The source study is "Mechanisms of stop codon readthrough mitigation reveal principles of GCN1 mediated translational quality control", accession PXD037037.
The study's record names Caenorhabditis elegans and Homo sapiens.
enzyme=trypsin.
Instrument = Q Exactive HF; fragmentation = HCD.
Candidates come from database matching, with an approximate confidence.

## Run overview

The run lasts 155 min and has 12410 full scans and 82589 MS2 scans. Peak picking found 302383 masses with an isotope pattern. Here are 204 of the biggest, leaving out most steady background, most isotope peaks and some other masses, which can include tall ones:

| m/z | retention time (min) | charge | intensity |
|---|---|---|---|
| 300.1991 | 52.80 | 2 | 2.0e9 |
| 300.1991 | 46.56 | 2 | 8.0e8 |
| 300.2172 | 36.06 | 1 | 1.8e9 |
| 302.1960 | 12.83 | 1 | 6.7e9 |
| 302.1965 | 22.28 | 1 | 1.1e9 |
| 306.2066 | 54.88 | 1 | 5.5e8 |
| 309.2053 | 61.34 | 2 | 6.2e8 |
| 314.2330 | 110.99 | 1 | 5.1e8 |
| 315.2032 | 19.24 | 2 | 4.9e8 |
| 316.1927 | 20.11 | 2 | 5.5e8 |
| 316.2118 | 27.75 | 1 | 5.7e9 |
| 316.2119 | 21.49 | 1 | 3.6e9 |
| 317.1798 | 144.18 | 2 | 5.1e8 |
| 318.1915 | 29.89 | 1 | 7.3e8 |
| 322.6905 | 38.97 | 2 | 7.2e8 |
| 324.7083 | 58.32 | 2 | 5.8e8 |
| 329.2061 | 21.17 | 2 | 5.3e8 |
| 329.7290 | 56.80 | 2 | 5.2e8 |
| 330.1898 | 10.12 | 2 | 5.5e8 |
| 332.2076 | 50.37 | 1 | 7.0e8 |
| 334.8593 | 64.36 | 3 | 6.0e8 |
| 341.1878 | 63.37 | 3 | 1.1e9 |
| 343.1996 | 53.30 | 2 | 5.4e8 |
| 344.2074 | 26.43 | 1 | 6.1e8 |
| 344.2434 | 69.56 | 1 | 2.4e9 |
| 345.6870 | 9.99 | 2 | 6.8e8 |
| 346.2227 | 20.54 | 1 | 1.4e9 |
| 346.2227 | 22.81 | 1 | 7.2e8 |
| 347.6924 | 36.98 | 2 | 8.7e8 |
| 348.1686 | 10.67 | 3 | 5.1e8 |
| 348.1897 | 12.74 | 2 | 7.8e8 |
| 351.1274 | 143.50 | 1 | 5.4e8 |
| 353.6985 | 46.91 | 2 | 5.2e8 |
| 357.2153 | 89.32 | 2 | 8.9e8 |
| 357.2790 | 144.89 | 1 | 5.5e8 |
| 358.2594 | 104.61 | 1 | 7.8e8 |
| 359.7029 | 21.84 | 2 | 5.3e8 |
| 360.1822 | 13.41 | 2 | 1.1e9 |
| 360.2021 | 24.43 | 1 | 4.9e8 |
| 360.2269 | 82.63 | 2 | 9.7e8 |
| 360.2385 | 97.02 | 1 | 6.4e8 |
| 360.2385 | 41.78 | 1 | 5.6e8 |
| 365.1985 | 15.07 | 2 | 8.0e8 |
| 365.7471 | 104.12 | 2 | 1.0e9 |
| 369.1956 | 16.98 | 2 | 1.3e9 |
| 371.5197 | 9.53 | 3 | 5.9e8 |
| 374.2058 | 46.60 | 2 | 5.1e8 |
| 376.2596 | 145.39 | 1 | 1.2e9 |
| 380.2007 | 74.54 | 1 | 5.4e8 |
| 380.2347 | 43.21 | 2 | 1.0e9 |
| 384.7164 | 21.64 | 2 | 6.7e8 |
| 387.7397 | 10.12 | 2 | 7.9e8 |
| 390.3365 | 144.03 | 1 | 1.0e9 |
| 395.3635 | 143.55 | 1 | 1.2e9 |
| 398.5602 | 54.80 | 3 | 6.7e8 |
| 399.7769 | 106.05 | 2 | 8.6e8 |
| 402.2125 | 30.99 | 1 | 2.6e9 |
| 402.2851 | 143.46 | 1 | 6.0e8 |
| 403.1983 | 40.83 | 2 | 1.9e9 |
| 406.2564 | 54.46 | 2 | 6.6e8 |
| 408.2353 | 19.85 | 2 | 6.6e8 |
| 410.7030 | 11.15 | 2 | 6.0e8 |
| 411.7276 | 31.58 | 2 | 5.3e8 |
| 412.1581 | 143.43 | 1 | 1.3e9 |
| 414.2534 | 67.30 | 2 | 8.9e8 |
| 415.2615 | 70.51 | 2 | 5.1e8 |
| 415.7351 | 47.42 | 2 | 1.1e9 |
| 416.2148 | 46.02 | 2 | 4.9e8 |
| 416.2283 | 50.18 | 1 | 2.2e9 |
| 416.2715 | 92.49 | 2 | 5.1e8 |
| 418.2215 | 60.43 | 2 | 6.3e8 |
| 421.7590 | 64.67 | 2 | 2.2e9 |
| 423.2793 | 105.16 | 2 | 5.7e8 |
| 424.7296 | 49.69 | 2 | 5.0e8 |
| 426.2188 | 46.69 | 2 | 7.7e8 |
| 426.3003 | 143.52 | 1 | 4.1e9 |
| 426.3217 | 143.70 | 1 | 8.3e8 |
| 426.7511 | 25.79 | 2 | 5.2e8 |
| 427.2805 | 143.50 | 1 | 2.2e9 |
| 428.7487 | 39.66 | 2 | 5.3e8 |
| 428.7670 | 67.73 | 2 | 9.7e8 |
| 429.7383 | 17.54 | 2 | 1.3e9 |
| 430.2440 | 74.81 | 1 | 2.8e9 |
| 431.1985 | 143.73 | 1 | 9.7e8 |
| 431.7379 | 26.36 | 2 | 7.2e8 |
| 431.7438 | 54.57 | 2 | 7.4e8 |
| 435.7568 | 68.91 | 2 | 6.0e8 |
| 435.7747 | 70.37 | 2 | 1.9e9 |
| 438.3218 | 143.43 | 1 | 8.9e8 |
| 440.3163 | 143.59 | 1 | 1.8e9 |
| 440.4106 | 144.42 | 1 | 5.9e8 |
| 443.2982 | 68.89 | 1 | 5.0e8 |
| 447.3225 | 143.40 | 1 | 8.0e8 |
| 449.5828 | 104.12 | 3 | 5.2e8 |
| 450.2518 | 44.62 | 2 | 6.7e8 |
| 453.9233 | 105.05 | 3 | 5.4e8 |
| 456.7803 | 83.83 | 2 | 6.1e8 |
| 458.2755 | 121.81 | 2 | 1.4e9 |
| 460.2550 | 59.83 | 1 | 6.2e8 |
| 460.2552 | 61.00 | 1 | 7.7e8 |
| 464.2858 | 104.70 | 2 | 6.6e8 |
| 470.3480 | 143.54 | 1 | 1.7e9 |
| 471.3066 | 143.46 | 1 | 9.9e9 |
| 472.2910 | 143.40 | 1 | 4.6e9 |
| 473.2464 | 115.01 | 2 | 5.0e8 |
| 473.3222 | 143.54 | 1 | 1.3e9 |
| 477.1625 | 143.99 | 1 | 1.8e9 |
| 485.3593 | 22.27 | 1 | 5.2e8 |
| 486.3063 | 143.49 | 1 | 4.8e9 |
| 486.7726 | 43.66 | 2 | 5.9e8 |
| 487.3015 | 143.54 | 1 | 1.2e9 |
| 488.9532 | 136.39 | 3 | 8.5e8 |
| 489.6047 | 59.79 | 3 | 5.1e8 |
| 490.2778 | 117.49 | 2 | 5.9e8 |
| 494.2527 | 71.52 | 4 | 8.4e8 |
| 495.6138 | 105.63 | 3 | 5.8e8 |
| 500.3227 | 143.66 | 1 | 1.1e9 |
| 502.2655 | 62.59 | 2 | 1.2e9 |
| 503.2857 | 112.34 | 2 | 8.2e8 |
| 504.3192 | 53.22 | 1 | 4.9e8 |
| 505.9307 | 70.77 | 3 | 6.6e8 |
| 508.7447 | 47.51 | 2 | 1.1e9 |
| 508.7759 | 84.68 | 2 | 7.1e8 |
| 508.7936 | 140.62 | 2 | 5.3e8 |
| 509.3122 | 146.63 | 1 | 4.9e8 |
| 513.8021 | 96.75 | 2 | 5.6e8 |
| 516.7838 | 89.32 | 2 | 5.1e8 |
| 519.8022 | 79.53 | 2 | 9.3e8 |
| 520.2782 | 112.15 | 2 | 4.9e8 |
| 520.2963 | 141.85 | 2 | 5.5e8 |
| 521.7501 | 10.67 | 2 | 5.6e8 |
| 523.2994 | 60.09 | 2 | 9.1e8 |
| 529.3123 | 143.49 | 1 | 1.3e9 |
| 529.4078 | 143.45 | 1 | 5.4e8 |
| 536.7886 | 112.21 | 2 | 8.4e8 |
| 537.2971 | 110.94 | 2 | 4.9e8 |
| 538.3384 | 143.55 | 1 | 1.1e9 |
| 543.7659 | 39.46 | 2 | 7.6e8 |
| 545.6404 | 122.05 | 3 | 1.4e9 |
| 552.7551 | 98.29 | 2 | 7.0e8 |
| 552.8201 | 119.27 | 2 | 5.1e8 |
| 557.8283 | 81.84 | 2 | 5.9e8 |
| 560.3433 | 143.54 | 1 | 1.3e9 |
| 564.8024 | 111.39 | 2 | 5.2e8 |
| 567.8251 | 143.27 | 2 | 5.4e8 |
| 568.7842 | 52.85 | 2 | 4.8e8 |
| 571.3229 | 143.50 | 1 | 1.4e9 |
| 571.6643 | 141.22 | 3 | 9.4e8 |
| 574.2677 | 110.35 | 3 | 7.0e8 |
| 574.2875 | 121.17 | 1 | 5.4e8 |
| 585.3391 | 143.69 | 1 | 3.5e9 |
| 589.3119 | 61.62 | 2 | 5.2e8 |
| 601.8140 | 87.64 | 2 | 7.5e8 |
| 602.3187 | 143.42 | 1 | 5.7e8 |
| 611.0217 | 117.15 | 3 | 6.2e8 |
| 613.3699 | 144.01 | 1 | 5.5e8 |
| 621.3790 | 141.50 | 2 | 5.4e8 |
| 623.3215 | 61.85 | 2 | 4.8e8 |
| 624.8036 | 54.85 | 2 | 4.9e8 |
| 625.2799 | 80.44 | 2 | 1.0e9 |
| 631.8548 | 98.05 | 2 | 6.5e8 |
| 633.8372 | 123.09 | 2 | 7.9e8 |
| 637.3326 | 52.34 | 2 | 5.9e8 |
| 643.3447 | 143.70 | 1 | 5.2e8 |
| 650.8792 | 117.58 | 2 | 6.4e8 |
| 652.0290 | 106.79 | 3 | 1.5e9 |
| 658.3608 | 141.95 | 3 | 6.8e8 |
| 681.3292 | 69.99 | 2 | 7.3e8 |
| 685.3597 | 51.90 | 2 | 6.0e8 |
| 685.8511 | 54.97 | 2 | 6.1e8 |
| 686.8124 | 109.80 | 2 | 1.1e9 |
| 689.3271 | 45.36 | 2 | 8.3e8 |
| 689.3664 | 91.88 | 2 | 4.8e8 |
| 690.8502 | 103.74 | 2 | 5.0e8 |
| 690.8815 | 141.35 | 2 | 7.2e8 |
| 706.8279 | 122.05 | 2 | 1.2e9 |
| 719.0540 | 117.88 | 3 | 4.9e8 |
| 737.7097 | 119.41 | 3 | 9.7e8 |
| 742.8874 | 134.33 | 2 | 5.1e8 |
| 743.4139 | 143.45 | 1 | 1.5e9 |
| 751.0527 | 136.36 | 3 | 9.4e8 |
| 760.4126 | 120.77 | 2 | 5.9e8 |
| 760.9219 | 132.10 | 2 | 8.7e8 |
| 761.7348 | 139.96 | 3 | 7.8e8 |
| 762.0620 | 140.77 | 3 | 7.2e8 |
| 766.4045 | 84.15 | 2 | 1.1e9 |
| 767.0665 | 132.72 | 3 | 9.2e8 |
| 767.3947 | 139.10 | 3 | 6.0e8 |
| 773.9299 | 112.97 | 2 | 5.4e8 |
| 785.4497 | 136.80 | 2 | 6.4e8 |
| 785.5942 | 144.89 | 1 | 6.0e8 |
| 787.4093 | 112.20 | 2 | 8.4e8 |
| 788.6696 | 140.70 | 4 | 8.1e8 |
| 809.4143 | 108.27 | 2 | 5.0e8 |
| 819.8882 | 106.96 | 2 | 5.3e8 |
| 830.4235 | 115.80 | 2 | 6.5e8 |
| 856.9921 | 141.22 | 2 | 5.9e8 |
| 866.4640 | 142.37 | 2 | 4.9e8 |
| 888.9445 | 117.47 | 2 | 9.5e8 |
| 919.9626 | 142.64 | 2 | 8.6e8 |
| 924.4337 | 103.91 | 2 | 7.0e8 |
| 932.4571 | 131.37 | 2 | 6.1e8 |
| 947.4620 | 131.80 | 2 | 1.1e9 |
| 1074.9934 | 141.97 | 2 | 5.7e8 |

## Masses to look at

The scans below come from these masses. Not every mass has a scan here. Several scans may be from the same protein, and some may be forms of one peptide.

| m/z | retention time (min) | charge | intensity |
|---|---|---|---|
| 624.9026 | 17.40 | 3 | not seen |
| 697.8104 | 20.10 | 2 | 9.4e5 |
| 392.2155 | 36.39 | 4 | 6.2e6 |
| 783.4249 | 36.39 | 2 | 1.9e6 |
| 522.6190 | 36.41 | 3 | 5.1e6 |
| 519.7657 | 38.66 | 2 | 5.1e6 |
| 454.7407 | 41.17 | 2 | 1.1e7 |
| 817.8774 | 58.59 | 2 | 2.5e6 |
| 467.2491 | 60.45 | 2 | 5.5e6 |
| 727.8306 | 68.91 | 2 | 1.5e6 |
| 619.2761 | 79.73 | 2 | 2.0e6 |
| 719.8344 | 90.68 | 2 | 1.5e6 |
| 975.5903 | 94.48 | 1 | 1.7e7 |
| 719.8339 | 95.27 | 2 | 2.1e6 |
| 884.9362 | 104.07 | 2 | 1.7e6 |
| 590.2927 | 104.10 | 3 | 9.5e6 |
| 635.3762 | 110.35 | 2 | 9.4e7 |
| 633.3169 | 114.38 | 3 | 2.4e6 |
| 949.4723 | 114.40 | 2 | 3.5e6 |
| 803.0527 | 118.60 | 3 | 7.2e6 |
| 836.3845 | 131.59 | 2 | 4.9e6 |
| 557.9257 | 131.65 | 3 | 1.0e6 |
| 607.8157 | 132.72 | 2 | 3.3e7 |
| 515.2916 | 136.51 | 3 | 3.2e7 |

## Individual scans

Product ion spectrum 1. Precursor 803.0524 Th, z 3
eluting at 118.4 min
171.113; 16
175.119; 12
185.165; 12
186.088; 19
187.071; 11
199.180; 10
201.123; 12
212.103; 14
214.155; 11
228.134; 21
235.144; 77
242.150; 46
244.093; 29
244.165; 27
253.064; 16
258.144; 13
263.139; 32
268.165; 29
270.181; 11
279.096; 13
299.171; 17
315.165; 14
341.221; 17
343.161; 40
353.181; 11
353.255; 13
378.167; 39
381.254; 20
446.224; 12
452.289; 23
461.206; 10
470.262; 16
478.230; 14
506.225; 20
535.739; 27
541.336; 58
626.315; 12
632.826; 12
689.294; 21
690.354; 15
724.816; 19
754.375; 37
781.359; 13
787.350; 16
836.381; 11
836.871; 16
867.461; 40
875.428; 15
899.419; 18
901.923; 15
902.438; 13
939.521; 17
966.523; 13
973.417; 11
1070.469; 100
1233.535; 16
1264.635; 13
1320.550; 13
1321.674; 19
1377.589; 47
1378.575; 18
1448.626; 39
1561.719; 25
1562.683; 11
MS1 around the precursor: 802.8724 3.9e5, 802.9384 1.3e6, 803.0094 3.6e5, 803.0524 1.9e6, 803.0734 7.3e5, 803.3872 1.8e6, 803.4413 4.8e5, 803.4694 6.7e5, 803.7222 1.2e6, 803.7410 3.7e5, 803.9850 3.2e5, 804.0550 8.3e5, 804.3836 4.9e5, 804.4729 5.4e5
Identified fragments: y6 787.350 | y8 +GE 973.417 | y9 +P 1070.469 | y9(2+) 535.739 | y10 +Y 1233.535 | y12 +GS 1377.589 | y12(2+) 689.294 | y13 +A 1448.626 | y13(2+) 724.816 | y14 +L 1561.719 | y14(2+) 781.359 | y16(2+) +IQ 901.923 | b2 +VY 263.139 | b3 +D 378.167 | b5 +AG 506.225 | y15-H2O(2+) 836.381 | y15-NH3(2+) 836.871 | a2 235.144 | a5 478.230 | AGV internal 228.134 | LAG internal 242.150 | DAG internal 244.093 | GVI internal 270.181 | VIQ internal 341.221 | DAGV internal 343.161
Sequence: VYDAGVIQLAGSYPGESRDC[Carbamidomethyl]IH
Conf.: 99%
Protein: Transthyretin-like family protein (ttr-6, O17345)

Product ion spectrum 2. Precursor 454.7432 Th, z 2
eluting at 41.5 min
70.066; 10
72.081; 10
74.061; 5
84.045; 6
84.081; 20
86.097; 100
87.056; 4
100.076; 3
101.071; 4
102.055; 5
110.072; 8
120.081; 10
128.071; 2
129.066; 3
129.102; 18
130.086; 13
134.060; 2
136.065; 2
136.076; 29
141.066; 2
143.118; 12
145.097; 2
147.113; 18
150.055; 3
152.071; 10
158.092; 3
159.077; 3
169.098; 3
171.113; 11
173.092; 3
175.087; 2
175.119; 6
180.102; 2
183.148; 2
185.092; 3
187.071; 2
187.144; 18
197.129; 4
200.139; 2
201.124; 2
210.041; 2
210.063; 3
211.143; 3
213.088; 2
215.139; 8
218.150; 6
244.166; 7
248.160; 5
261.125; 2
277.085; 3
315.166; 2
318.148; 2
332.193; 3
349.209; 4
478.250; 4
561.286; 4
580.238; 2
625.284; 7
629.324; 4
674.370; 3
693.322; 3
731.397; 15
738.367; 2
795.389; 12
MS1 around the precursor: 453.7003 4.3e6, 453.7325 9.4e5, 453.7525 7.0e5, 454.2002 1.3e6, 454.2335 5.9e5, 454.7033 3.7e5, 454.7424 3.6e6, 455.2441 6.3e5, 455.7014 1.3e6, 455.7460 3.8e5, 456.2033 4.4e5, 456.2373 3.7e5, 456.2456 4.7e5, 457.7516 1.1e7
Identified fragments: y1 +K 147.113 | y2 +T 248.160 | y3 +T 349.209 | y4 +E 478.250 | y5 +M[Oxidation] 625.284 | y6 +L 738.367 | y7 +G 795.389 | b2 +LG 171.113 | y1-H2O 129.102 | y1-NH3 130.086 | y5-CH4SO 561.286 | y6-CH4SO 674.370 | y7-CH4SO 731.397 | a2 143.118 | GLM[Oxidation] internal 318.148 | imm(T) 74.061 | imm(E-H2O) 84.045 | imm(K-NH3) 84.081 | imm(L/I) 86.097 | imm(E) 102.055
Sequence: LGLM[Oxidation]ETTK
Conf.: 99%
Protein: Probable glycerol-3-phosphate dehydrogenase 2 (gpdh-2, P34517)

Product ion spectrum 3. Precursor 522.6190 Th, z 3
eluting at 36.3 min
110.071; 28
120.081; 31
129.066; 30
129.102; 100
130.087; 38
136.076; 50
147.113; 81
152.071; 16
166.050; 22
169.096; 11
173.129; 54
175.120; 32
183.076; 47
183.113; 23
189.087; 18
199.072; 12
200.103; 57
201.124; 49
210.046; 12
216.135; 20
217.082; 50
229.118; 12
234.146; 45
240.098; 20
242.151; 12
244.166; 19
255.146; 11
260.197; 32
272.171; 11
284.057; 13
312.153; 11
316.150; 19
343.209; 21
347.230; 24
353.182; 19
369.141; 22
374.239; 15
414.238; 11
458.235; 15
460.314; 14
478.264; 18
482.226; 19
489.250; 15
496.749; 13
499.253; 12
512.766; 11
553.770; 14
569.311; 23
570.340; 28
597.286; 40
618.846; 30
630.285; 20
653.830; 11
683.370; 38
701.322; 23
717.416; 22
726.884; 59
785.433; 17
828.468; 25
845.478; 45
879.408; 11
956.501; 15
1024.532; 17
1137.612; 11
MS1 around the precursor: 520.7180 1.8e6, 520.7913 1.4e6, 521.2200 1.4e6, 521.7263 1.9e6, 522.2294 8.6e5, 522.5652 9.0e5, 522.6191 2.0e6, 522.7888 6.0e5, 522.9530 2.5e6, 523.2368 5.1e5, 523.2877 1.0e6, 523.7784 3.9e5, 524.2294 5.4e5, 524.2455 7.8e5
Identified fragments: y1 +K 147.113 | y2 +I 260.197 | y3 +N 374.239 | y8 1024.532 | y8(2+) 512.766 | y9 +I 1137.612 | y9(2+) 569.311 | y10(2+) +V 618.846 | y11(2+) +E 683.370 | y12(2+) +S 726.884 | b2 +LS 201.124 | b11(2+) 653.830 | y1-H2O 129.102 | y1-NH3 130.087 | b2-H2O 183.113 | b3-H2O 312.153 | a2 173.129 | SEV internal 316.150 | imm(H) 110.071
Sequence: LSEVINNRHENIK
Conf.: 99%
Protein: Probable glycerol-3-phosphate dehydrogenase 2 (gpdh-2, P34517)
Probably mixed in: AQQEQLLSK (2+), giving b2 200.103 | y2 234.146 | y3 347.230 | y4 460.314 | y6 717.416 | y7 845.478

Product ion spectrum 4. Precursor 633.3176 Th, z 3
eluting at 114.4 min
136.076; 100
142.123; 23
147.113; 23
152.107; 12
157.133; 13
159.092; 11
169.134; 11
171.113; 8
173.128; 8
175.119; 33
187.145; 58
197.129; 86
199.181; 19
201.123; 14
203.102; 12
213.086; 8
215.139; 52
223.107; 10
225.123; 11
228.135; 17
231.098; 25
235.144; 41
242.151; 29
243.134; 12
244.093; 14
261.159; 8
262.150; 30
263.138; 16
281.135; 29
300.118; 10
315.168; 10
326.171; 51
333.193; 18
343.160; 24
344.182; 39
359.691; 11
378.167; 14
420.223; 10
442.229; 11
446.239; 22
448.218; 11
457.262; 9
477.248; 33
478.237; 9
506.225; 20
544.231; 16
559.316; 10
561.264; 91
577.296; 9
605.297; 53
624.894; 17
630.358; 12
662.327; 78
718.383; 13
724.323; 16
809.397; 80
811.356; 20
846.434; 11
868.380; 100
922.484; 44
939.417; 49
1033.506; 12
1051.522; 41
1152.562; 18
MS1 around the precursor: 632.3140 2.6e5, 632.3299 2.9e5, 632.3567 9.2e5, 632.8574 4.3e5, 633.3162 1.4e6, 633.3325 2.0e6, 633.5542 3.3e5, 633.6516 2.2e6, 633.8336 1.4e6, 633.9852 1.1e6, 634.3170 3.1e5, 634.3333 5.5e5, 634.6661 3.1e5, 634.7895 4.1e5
Relative to scan 1, the neutral mass is about 509.20 Da lighter. The peaks in common include scan 1's b2, b3 and b5. Shifted by that mass, divided by the ion's charge: that scan's y9 to 561.264 (y5 here), y9(2+) to 281.135 (y5(2+) here), y10 to 724.323 (y6 here), y12 to 868.380 (y8 here), y13 to 939.417 (y9 here).
Identified fragments: y1 +R 175.119 | y2 +S 262.150 | y4 +GE 448.218 | y5 +P[Oxidation] 561.264 | y5(2+) 281.135 | y6 +Y 724.323 | y7 +S 811.356 | y8 +G 868.380 | y9 +A 939.417 | b2 +VY 263.138 | b3 +D 378.167 | b5 +AG 506.225 | b6 +V 605.297 | b7 +I 718.383 | b8 +Q 846.434 | y5-NH3 544.231 | y16-H2O(2+) 809.397 | a2 235.144 | a6 577.296 | AGV internal 228.135 | IQ internal 242.151 | DAG internal 244.093 | P[Oxidation]GE internal 300.118 | DAGV internal 343.160 | imm(Y) 136.076
Sequence: VYDAGVIQLAGSYP[Oxidation]GESR
Conf.: 90%
Protein: Transthyretin-like family protein (ttr-6, O17345)

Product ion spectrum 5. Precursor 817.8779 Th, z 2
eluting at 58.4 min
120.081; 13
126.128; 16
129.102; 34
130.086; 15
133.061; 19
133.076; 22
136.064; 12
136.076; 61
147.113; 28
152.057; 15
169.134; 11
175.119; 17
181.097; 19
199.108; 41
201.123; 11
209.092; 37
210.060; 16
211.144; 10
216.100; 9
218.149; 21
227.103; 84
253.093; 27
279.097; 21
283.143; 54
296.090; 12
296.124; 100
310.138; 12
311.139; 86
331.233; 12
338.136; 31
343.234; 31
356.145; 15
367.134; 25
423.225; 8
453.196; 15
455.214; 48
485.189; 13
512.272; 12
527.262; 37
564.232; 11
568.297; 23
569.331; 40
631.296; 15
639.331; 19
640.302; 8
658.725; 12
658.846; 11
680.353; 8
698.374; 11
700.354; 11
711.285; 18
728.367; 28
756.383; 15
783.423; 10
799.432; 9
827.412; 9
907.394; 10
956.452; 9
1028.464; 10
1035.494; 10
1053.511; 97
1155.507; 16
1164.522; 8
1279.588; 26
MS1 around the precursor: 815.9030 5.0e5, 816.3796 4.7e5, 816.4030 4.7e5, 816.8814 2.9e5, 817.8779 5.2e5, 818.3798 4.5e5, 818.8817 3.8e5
Identified fragments: y1 +K 147.113 | y3 +PV 343.234 | y5 +PE 569.331 | y6 +E 698.374 | y7 +E 827.412 | y8 +E 956.452 | y9 +P 1053.511 | y9(2+) 527.262 | y11 +PE 1279.588 | y11(2+) 640.302 | b2 +EP 227.103 | b3 +E 356.145 | b4 +P 453.196 | y1-H2O 129.102 | y1-NH3 130.086 | y6-H2O 680.353 | y9-H2O 1035.494 | y10-H2O 1164.522 | y11-H2O(2+) 631.296 | b2-H2O 209.092 | b3-H2O 338.136 | b5-H2O 564.232 | a2 199.108 | PEPV internal 423.225 | EPEE internal 485.189 | PEPEEE internal 711.285
Sequence: EPEPEPEEEPEPVK
Conf.: 99%
Protein: Protein PFC0760c-like (CELE_T12D8.9, G5EFT0)

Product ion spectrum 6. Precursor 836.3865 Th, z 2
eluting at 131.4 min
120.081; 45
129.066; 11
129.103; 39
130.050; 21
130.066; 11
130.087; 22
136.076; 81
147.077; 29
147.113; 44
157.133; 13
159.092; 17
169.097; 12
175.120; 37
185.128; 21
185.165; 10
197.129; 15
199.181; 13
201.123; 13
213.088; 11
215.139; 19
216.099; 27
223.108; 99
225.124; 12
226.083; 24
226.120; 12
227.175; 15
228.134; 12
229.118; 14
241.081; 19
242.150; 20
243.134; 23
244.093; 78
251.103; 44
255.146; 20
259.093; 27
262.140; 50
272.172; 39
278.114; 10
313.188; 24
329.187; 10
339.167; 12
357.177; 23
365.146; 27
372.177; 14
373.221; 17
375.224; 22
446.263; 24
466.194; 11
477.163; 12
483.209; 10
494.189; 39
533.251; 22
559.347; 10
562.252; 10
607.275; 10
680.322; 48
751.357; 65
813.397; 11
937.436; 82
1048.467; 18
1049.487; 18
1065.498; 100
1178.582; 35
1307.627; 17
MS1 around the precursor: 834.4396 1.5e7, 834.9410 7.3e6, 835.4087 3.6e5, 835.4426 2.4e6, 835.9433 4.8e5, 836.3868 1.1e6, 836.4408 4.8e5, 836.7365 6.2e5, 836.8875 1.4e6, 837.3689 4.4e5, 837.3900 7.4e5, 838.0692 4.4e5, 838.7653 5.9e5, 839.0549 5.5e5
Identified fragments: y1 +R 175.120 | y2 +P 272.172 | y3 +T 373.221 | y4 +C[Carbamidomethyl] 533.251 | y5 +F 680.322 | y6 +A 751.357 | y7 +W 937.436 | y8 +Q 1065.498 | y9 +I 1178.582 | y10 +E 1307.627 | b2 +SY 251.103 | b3 +N 365.146 | b4 +E 494.189 | b5 +I 607.275 | y2-NH3 255.146 | y8-NH3 1048.467 | b4-NH3 477.163 | a2 223.108 | a4 466.194 | EI-CO internal 215.139 | NE-CO internal 216.099 | EI-H2O internal 225.124 | NE-H2O internal 226.083 | IQ internal 242.150 | EI internal 243.134 | NE internal 244.093 | YN internal 278.114 | NEI-H2O internal 339.167 | NEI internal 357.177 | imm(F) 120.081 | imm(Y) 136.076 | imm(W) 159.092
Sequence: SYNEIQWAFC[Carbamidomethyl]TPR
Conf.: 99%
Protein: DUF19 domain-containing protein (C08A9.10, Q27GT6)

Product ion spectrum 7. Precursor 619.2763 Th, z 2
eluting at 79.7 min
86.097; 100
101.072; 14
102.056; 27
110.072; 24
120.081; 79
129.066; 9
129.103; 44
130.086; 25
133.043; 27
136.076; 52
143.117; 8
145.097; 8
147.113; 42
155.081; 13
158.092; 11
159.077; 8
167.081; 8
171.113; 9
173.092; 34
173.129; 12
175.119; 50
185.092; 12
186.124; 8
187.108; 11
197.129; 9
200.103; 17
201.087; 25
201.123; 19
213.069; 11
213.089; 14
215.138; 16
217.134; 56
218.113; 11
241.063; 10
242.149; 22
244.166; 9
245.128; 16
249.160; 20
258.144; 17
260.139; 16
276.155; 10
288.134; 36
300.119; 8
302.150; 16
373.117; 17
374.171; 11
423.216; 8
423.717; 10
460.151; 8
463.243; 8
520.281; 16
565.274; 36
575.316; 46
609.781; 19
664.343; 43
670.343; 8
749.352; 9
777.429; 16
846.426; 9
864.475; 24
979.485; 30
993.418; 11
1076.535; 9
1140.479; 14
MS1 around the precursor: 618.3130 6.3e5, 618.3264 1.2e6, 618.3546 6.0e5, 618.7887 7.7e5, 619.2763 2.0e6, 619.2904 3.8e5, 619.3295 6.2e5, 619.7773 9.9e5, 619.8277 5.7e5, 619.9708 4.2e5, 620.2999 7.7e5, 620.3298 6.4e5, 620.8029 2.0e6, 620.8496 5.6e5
Identified fragments: y1 +K 147.113 | y2 +E 276.155 | y6 749.352 | y8 +ED 993.418 | y9 +F 1140.479 | b2 +PF 245.128 | b3 +E 374.171 | y1-H2O 129.103 | y1-NH3 130.086 | y2-H2O 258.144 | a2 217.134 | imm(L/I) 86.097 | imm(E) 102.056 | imm(F) 120.081
Sequence: PFEDMNDLEK
Conf.: 85%
Protein: Protein PFC0760c-like (CELE_T12D8.9, G5EFT0)

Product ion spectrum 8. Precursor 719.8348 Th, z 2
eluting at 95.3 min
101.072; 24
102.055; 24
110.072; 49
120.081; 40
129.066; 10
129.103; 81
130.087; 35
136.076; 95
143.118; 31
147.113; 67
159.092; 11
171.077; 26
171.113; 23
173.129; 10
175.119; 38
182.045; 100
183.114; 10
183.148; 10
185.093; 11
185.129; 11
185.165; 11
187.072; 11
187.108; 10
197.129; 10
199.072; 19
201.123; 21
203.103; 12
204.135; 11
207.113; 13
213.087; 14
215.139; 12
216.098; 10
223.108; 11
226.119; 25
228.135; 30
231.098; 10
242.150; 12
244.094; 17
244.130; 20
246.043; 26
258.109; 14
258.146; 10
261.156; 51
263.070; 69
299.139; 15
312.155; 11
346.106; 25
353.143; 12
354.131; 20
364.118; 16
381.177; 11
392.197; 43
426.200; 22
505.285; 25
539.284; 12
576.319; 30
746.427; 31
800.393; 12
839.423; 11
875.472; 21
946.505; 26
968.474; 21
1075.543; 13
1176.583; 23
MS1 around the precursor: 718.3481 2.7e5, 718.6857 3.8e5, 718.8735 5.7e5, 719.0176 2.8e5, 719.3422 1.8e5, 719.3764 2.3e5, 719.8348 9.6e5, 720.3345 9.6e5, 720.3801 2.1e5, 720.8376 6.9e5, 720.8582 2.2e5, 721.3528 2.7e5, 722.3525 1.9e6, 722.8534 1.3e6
Identified fragments: y1 +K 147.113 | y2 +N 261.156 | y3 +M 392.197 | y4 +L 505.285 | y5 +A 576.319 | y7 +GL 746.427 | y8 +E 875.472 | y9 +A 946.505 | y10 +E 1075.543 | b2 +DM[Oxidation] 263.070 | b3 +T 364.118 | y1-H2O 129.103 | y1-NH3 130.087 | y2-NH3 244.130 | b2-CH4SO 199.072 | b3-H2O 346.106 | GLA internal 242.150 | AEG internal 258.109 | imm(E) 102.055
Sequence: DM[Oxidation]TEAEGLALMNK
Conf.: 99%
Protein: Proteasome subunit beta type-2 (pbs-4, P91477)

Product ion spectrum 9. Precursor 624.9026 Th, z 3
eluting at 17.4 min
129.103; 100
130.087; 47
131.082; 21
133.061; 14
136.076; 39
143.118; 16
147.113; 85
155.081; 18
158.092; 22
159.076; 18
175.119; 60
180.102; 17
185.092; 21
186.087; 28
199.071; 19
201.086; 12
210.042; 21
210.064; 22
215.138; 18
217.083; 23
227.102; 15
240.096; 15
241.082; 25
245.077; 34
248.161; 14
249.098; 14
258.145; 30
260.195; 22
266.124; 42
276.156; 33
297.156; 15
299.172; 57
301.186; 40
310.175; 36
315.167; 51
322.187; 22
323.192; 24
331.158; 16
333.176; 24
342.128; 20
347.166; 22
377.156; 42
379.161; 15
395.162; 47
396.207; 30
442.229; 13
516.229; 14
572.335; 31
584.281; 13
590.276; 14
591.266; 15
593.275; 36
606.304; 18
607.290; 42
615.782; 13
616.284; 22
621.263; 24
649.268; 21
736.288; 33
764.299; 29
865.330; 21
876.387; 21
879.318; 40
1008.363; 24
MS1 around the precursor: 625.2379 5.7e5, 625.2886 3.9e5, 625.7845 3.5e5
Identified fragments: y1 +K 147.113 | y2 +E 276.156 | y5 +DEE 649.268 | y6 +D 764.299 | y7 +D 879.318 | y8 +E 1008.363 | b2 +HQ 266.124 | b3 +E 395.162 | b5 +PE 621.263 | b6 +D 736.288 | b7 +E 865.330 | y1-H2O 129.103 | y1-NH3 130.087 | y2-H2O 258.145 | y4-H2O 516.229 | b2-NH3 249.098 | b3-H2O 377.156 | PED internal 342.128
Sequence: HQEPEDEEDDDEEEK
Conf.: 99%
Protein: Protein PFC0760c-like (CELE_T12D8.9, G5EFT0)

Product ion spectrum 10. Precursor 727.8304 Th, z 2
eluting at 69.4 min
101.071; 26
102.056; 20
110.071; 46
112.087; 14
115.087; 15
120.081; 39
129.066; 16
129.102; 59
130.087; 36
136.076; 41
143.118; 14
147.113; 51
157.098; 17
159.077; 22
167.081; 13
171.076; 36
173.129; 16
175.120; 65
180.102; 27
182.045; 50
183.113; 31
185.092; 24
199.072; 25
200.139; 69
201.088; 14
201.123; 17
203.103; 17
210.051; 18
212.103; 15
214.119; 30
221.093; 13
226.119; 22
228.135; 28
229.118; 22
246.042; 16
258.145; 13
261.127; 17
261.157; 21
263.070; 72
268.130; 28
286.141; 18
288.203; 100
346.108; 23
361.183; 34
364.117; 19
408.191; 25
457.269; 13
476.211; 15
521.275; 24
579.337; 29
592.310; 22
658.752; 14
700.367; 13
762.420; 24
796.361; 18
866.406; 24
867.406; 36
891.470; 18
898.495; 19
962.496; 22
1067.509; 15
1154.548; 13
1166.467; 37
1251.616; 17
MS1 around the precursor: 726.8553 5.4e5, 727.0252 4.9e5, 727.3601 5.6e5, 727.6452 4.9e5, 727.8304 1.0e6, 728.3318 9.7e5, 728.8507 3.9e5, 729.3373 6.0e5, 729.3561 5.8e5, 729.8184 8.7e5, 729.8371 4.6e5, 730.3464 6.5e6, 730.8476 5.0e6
Relative to scan 8, this peptide measures about 15.99 Da heavier. Shared peaks include scan 8's b2, b3, y1 and y2. Shifted by that mass: that scan's y3 to 408.191, y4 to 521.275, y5 to 592.310, y7 to 762.420, y8 to 891.470.
Identified fragments: y1 +K 147.113 | y2 +N 261.157 | y3 +M[Oxidation] 408.191 | y4 +L 521.275 | y5 +A 592.310 | y7 +GL 762.420 | y8 +E 891.470 | y9 +A 962.496 | b2 +DM[Oxidation] 263.070 | b3 +T 364.117 | y1-H2O 129.102 | y1-NH3 130.087 | y9-CH4SO 898.495 | b2-CH4SO 199.072 | b3-H2O 346.108 | imm(E) 102.056
Sequence: DM[Oxidation]TEAEGLALM[Oxidation]NK
Conf.: 99%
Protein: Proteasome subunit beta type-2 (pbs-4, P91477)

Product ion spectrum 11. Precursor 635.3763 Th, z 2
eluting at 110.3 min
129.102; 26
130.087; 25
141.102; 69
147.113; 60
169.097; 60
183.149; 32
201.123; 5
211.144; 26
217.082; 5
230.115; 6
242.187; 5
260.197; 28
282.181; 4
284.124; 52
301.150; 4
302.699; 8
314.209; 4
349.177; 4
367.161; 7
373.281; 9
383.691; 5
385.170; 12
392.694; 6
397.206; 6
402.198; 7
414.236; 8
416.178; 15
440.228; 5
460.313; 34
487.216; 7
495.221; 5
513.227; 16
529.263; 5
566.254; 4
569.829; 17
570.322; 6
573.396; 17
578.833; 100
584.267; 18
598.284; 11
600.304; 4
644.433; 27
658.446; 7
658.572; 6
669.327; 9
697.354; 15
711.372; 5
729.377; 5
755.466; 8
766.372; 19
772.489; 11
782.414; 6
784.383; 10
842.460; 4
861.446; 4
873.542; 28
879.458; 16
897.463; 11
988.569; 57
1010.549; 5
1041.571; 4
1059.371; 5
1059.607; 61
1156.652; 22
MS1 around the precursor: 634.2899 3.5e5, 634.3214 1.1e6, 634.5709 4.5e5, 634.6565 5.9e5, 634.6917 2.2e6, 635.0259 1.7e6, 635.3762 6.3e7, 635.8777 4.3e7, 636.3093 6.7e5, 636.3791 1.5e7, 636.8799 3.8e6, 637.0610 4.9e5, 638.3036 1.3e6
Identified fragments: y1 +K 147.113 | y2 +I 260.197 | y3 +L 373.281 | y4 +S 460.313 | y5 +I 573.396 | y6 +A 644.433 | y7 +Q 772.489 | y8 +T 873.542 | y9 +D 988.569 | y10 +A 1059.607 | y11 +P 1156.652 | y11(2+) 578.833 | b2 +IP 211.144 | b3 +A 282.181 | b4 +D 397.206 | b7 +TQA 697.354 | b9 +IS 897.463 | b10 +L 1010.549 | y1-H2O 129.102 | y1-NH3 130.087 | y2-H2O 242.187 | y6-NH3(2+) 314.209 | y7-NH3 755.466 | y11-H2O(2+) 569.829 | y11-NH3(2+) 570.322 | b9-H2O 879.458 | a2 183.149 | PA-CO internal 141.102 | PA internal 169.097 | IS internal 201.123 | DT internal 217.082 | TQ internal 230.115 | PAD internal 284.124 | TQA internal 301.150 | PADT internal 385.170 | TQAI internal 414.236 | ADTQ internal 416.178 | PADTQ internal 513.227 | PADTQA internal 584.267
Sequence: IPADTQAISLIK
Conf.: 99%
Protein: Probable glycerol-3-phosphate dehydrogenase 2 (gpdh-2, P34517)

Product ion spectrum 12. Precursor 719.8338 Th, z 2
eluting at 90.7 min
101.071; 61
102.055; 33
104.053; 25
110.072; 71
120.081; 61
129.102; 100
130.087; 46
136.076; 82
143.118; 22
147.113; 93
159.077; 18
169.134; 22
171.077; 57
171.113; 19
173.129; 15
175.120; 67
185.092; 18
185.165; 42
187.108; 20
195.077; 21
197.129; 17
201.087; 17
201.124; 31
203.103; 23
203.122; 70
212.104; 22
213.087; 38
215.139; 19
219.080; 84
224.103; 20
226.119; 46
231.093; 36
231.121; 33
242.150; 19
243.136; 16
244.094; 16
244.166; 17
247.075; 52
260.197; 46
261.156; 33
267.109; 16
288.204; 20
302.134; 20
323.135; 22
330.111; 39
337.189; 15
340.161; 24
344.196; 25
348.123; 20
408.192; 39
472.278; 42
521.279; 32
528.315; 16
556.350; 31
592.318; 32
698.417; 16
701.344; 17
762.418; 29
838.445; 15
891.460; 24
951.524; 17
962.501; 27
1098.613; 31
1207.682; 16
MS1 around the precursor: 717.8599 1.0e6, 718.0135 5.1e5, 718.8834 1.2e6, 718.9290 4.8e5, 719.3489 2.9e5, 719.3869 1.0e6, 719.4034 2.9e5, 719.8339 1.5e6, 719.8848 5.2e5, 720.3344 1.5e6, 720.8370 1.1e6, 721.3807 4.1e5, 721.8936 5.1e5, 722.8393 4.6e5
Against scan 10, the neutral mass is about 15.99 Da lighter. Shared peaks include that scan's y1, y2, y3, y4, y5, y7, y8 and y9. Shifted by that mass: scan 10's b2 to 247.075, b3 to 348.123.
Identified fragments: y1 +K 147.113 | y2 +N 261.156 | y3 +M[Oxidation] 408.192 | y4 +L 521.279 | y5 +A 592.318 | y7 +GL 762.418 | y8 +E 891.460 | y9 +A 962.501 | b2 +DM 247.075 | b3 +T 348.123 | y1-H2O 129.102 | y1-NH3 130.087 | y3-CH4SO 344.196 | y5-CH4SO 528.315 | y7-CH4SO 698.417 | b3-H2O 330.111 | a2 219.080 | GLA internal 242.150 | TEA internal 302.134 | imm(E) 102.055 | imm(M) 104.053
Sequence: DMTEAEGLALM[Oxidation]NK
Conf.: 99%
Protein: Proteasome subunit beta type-2 (pbs-4, P91477)

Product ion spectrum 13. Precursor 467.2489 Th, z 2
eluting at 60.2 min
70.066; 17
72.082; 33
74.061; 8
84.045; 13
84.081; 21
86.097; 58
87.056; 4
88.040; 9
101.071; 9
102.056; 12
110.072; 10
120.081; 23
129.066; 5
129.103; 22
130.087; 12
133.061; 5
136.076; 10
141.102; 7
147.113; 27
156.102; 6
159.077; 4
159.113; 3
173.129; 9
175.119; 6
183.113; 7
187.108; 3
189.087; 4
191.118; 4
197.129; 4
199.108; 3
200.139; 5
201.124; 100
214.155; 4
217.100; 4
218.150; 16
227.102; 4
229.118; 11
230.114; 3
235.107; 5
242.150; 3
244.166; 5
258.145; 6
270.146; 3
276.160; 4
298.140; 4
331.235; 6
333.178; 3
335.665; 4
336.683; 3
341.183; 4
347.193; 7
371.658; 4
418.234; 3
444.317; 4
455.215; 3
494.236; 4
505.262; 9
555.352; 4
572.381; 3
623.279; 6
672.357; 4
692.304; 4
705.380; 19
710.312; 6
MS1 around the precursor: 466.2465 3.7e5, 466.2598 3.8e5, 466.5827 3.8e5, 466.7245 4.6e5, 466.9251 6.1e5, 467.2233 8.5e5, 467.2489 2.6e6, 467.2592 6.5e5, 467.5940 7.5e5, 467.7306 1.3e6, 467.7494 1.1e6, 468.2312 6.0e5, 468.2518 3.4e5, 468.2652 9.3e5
Identified fragments: y1 +K 147.113 | y3 +AE 347.193 | y4 +A 418.234 | y5 +S 505.262 | y7 +SL 705.380 | b2 +DI 229.118 | y1-H2O 129.103 | y1-NH3 130.087 | y2-H2O 258.145 | b3-H2O 298.140 | a1 88.040 | a2 201.124 | SA internal 159.077 | SAA internal 230.114 | imm(E-H2O) 84.045 | imm(K-NH3) 84.081 | imm(L/I) 86.097 | imm(E) 102.056
Sequence: DISLSAAEK
Conf.: 99%
Protein: Protein PFC0760c-like (CELE_T12D8.9, G5EFT0)

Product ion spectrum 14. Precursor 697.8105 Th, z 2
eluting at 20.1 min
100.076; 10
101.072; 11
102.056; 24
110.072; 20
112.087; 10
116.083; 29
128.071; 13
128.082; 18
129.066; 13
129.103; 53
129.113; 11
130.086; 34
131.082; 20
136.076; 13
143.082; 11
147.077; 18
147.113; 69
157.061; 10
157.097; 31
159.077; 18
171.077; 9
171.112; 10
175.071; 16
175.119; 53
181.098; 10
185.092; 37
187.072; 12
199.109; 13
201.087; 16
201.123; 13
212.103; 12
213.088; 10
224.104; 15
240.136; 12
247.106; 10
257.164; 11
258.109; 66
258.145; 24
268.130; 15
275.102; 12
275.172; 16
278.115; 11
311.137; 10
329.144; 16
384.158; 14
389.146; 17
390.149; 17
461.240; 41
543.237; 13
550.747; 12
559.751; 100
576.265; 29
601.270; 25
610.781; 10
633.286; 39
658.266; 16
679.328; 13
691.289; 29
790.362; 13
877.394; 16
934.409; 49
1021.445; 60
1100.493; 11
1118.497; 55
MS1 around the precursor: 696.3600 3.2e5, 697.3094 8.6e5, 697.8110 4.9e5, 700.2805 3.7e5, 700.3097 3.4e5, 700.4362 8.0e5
Identified fragments: y1 +K 147.113 | y2 +Q 275.172 | y4 +GE 461.240 | y5 +D 576.265 | y6 +D 691.289 | y7 +V 790.362 | y8 +S 877.394 | y9 +G 934.409 | y10 +S 1021.445 | y11 +P 1118.497 | y11(2+) 559.751 | b2 +SS 175.071 | y1-H2O 129.103 | y1-NH3 130.086 | y2-NH3 258.145 | y11-H2O 1100.493 | y11-H2O(2+) 550.747 | y12-H2O(2+) 601.270 | b2-H2O 157.061 | b3-H2O 258.109 | a2 147.077 | PS-CO internal 157.097 | GE-CO internal 159.077 | TP-CO internal 171.112 | TP-H2O internal 181.098 | PS internal 185.092 | GE internal 187.072 | TP internal 199.109 | PSGS internal 329.144 | imm(Q) 101.072 | imm(E) 102.056
Sequence: SSTPSGSVDDGEQK at M+1
Conf.: 99%
Protein: SMP-LTD domain-containing protein (tex-2, H2L080)

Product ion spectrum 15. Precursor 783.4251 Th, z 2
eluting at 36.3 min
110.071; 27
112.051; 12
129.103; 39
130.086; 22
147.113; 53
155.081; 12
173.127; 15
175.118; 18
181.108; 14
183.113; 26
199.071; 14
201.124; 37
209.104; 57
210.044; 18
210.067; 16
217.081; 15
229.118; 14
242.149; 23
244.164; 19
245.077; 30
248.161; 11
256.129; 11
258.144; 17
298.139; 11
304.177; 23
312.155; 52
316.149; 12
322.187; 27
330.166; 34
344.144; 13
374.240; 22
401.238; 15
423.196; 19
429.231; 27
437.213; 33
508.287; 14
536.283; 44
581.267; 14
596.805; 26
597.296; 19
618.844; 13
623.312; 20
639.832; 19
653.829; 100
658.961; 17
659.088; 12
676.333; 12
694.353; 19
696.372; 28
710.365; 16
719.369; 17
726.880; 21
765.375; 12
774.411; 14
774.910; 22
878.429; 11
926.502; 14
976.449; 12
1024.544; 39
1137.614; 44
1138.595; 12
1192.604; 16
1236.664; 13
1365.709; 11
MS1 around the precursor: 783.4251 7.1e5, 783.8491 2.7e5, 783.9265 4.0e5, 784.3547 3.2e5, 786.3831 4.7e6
Same neutral mass as scan 3, in a different charge state and at about the same time. Recurring here: scan 3's b2, b11(2+), y1, y3, y8, y9, y10(2+) and y12(2+).
Identified fragments: y1 +K 147.113 | y3 +NI 374.240 | y8 1024.544 | y9 +I 1137.614 | y10 +V 1236.664 | y10(2+) 618.844 | y11 +E 1365.709 | y12(2+) +S 726.880 | b2 +LS 201.124 | b3 +E 330.166 | b4 +V 429.231 | b8 926.502 | b10 +HE 1192.604 | b10(2+) 596.805 | b11(2+) +N 653.829 | b12(2+) +I 710.365 | y1-H2O 129.103 | y1-NH3 130.086 | y5-NH3 623.312 | b2-H2O 183.113 | b3-H2O 312.155 | a2 173.127 | a4 401.238 | precursor-H2O(2+) 774.411 | precursor-NH3(2+) 774.910 | SE-H2O internal 199.071 | SE internal 217.081 | EV internal 229.118 | SEV-H2O internal 298.139 | SEV internal 316.149 | imm(H) 110.071
Sequence: LSEVINNRHENIK
Conf.: 99%
Protein: Probable glycerol-3-phosphate dehydrogenase 2 (gpdh-2, P34517)

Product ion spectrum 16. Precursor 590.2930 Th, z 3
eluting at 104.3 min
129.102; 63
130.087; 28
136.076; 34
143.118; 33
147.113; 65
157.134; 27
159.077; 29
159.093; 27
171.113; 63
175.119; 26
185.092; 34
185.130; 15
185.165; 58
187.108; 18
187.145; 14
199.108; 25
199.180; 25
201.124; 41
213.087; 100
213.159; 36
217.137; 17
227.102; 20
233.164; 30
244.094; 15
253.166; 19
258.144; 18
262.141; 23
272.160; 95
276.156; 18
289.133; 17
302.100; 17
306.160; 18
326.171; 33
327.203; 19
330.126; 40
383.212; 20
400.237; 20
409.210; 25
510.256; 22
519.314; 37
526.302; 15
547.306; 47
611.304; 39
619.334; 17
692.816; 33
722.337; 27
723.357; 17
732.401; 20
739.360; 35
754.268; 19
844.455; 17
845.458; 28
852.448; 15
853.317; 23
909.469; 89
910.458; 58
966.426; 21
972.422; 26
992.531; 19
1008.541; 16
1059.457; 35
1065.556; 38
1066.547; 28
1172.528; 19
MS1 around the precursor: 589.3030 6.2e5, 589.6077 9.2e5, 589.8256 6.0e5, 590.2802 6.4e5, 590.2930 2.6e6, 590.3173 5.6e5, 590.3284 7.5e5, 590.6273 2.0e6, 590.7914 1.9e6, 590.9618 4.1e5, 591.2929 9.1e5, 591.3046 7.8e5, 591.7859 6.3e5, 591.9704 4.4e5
Identified fragments: y1 +K 147.113 | y2 +E 276.156 | y4 +HI 526.302 | y8 972.422 | y9 +S 1059.457 | y10 +L 1172.528 | y12(2+) +PD 692.816 | b2 +TG 159.077 | b3 +I 272.160 | y1-H2O 129.102 | y1-NH3 130.087 | y2-H2O 258.144
Sequence: TGIIPDLSSDDEHIEK
Conf.: 99%
Protein: Protein PFC0760c-like (CELE_T12D8.9, G5EFT0)

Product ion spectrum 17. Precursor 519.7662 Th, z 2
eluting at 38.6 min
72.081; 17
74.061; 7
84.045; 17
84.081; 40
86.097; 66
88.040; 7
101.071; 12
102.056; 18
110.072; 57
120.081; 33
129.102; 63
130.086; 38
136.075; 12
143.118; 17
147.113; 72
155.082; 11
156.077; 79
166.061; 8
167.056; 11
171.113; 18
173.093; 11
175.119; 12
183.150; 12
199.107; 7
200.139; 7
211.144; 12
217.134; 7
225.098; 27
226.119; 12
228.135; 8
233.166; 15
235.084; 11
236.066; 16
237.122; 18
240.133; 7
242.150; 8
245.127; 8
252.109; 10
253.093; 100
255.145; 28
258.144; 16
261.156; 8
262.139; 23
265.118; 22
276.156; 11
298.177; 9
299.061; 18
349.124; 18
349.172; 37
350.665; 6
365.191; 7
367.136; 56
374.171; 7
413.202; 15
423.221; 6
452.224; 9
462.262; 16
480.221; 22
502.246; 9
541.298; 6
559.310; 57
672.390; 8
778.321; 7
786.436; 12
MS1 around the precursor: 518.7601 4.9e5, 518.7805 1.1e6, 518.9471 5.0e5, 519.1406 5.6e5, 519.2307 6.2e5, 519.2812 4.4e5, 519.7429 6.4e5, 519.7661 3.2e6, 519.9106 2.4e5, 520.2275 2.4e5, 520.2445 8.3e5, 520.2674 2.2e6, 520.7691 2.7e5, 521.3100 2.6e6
Identified fragments: y1 +K 147.113 | y2 +D 262.139 | y3 +S 349.172 | y5 +PL 559.310 | y6 +I 672.390 | y7 +N 786.436 | b2 +DH 253.093 | b3 +N 367.136 | b4 +I 480.221 | y1-H2O 129.102 | y1-NH3 130.086 | y5-H2O 541.298 | b2-H2O 235.084 | b3-H2O 349.124 | a1 88.040 | a2 225.098 | a4 452.224 | IP-CO internal 183.150 | NI-CO internal 200.139 | IP internal 211.144 | NI internal 228.135 | HN internal 252.109 | PLS internal 298.177 | HNI internal 365.191 | PLSD internal 413.202 | imm(K-NH3) 84.081 | imm(L/I) 86.097 | imm(H) 110.072
Sequence: DHNIPLSDK
Conf.: 99%
Protein: Protein PFC0760c-like (CELE_T12D8.9, G5EFT0)

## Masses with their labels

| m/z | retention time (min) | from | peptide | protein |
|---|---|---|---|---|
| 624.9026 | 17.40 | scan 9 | HQEPEDEEDDDEEEK | Protein PFC0760c-like (G5EFT0) |
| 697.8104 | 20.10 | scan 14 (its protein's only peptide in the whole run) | SSTPSGSVDDGEQK at M+1 | tex-2 (rests on one peptide) |
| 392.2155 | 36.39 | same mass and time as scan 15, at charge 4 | LSEVINNRHENIK | gpdh-2 |
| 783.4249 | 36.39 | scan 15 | LSEVINNRHENIK | gpdh-2 |
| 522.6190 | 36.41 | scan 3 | LSEVINNRHENIK | gpdh-2 |
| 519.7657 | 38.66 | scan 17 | DHNIPLSDK | Protein PFC0760c-like (G5EFT0) |
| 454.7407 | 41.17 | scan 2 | LGLM[Oxidation]ETTK | gpdh-2 |
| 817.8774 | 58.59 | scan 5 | EPEPEPEEEPEPVK | Protein PFC0760c-like (G5EFT0) |
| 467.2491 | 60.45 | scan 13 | DISLSAAEK | Protein PFC0760c-like (G5EFT0) |
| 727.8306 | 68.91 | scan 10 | DM[Oxidation]TEAEGLALM[Oxidation]NK | pbs-4 |
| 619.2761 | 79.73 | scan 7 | PFEDMNDLEK | Protein PFC0760c-like (G5EFT0) |
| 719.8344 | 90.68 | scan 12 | DMTEAEGLALM[Oxidation]NK | pbs-4 |
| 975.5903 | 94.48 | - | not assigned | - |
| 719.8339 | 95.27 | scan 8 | DM[Oxidation]TEAEGLALMNK | pbs-4 |
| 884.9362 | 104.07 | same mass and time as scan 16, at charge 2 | TGIIPDLSSDDEHIEK | Protein PFC0760c-like (G5EFT0) |
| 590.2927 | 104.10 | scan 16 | TGIIPDLSSDDEHIEK | Protein PFC0760c-like (G5EFT0) |
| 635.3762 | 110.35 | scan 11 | IPADTQAISLIK | gpdh-2 |
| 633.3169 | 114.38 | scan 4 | VYDAGVIQLAGSYP[Oxidation]GESR | ttr-6 |
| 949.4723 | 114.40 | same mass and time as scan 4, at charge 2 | VYDAGVIQLAGSYP[Oxidation]GESR | ttr-6 |
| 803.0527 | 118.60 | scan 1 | VYDAGVIQLAGSYPGESRDC[Carbamidomethyl]IH | ttr-6 |
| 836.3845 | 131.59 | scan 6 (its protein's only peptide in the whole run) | SYNEIQWAFC[Carbamidomethyl]TPR | C08A9.10 (rests on one peptide) |
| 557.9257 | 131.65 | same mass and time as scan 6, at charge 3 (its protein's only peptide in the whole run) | SYNEIQWAFC[Carbamidomethyl]TPR | C08A9.10 (rests on one peptide) |
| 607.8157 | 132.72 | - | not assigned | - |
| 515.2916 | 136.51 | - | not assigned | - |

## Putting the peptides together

- Scans 1 and 4: 2 peptides of Transthyretin-like family protein (ttr-6, O17345). These scans cover residues 120-141 of its 141 residues.
- Scans 2, 3, 11 and 15: 3 peptides of Probable glycerol-3-phosphate dehydrogenase 2 (gpdh-2, P34517). These scans cover residues 83-95, 142-153 and 274-281 of its 392 residues.
- Scans 5, 7, 9, 13, 16 and 17: 6 peptides of Protein PFC0760c-like (CELE_T12D8.9, G5EFT0). These scans cover residues 326-334, 453-462, 520-535, 705-718, 1058-1072 and 1103-1111 of its 1183 residues.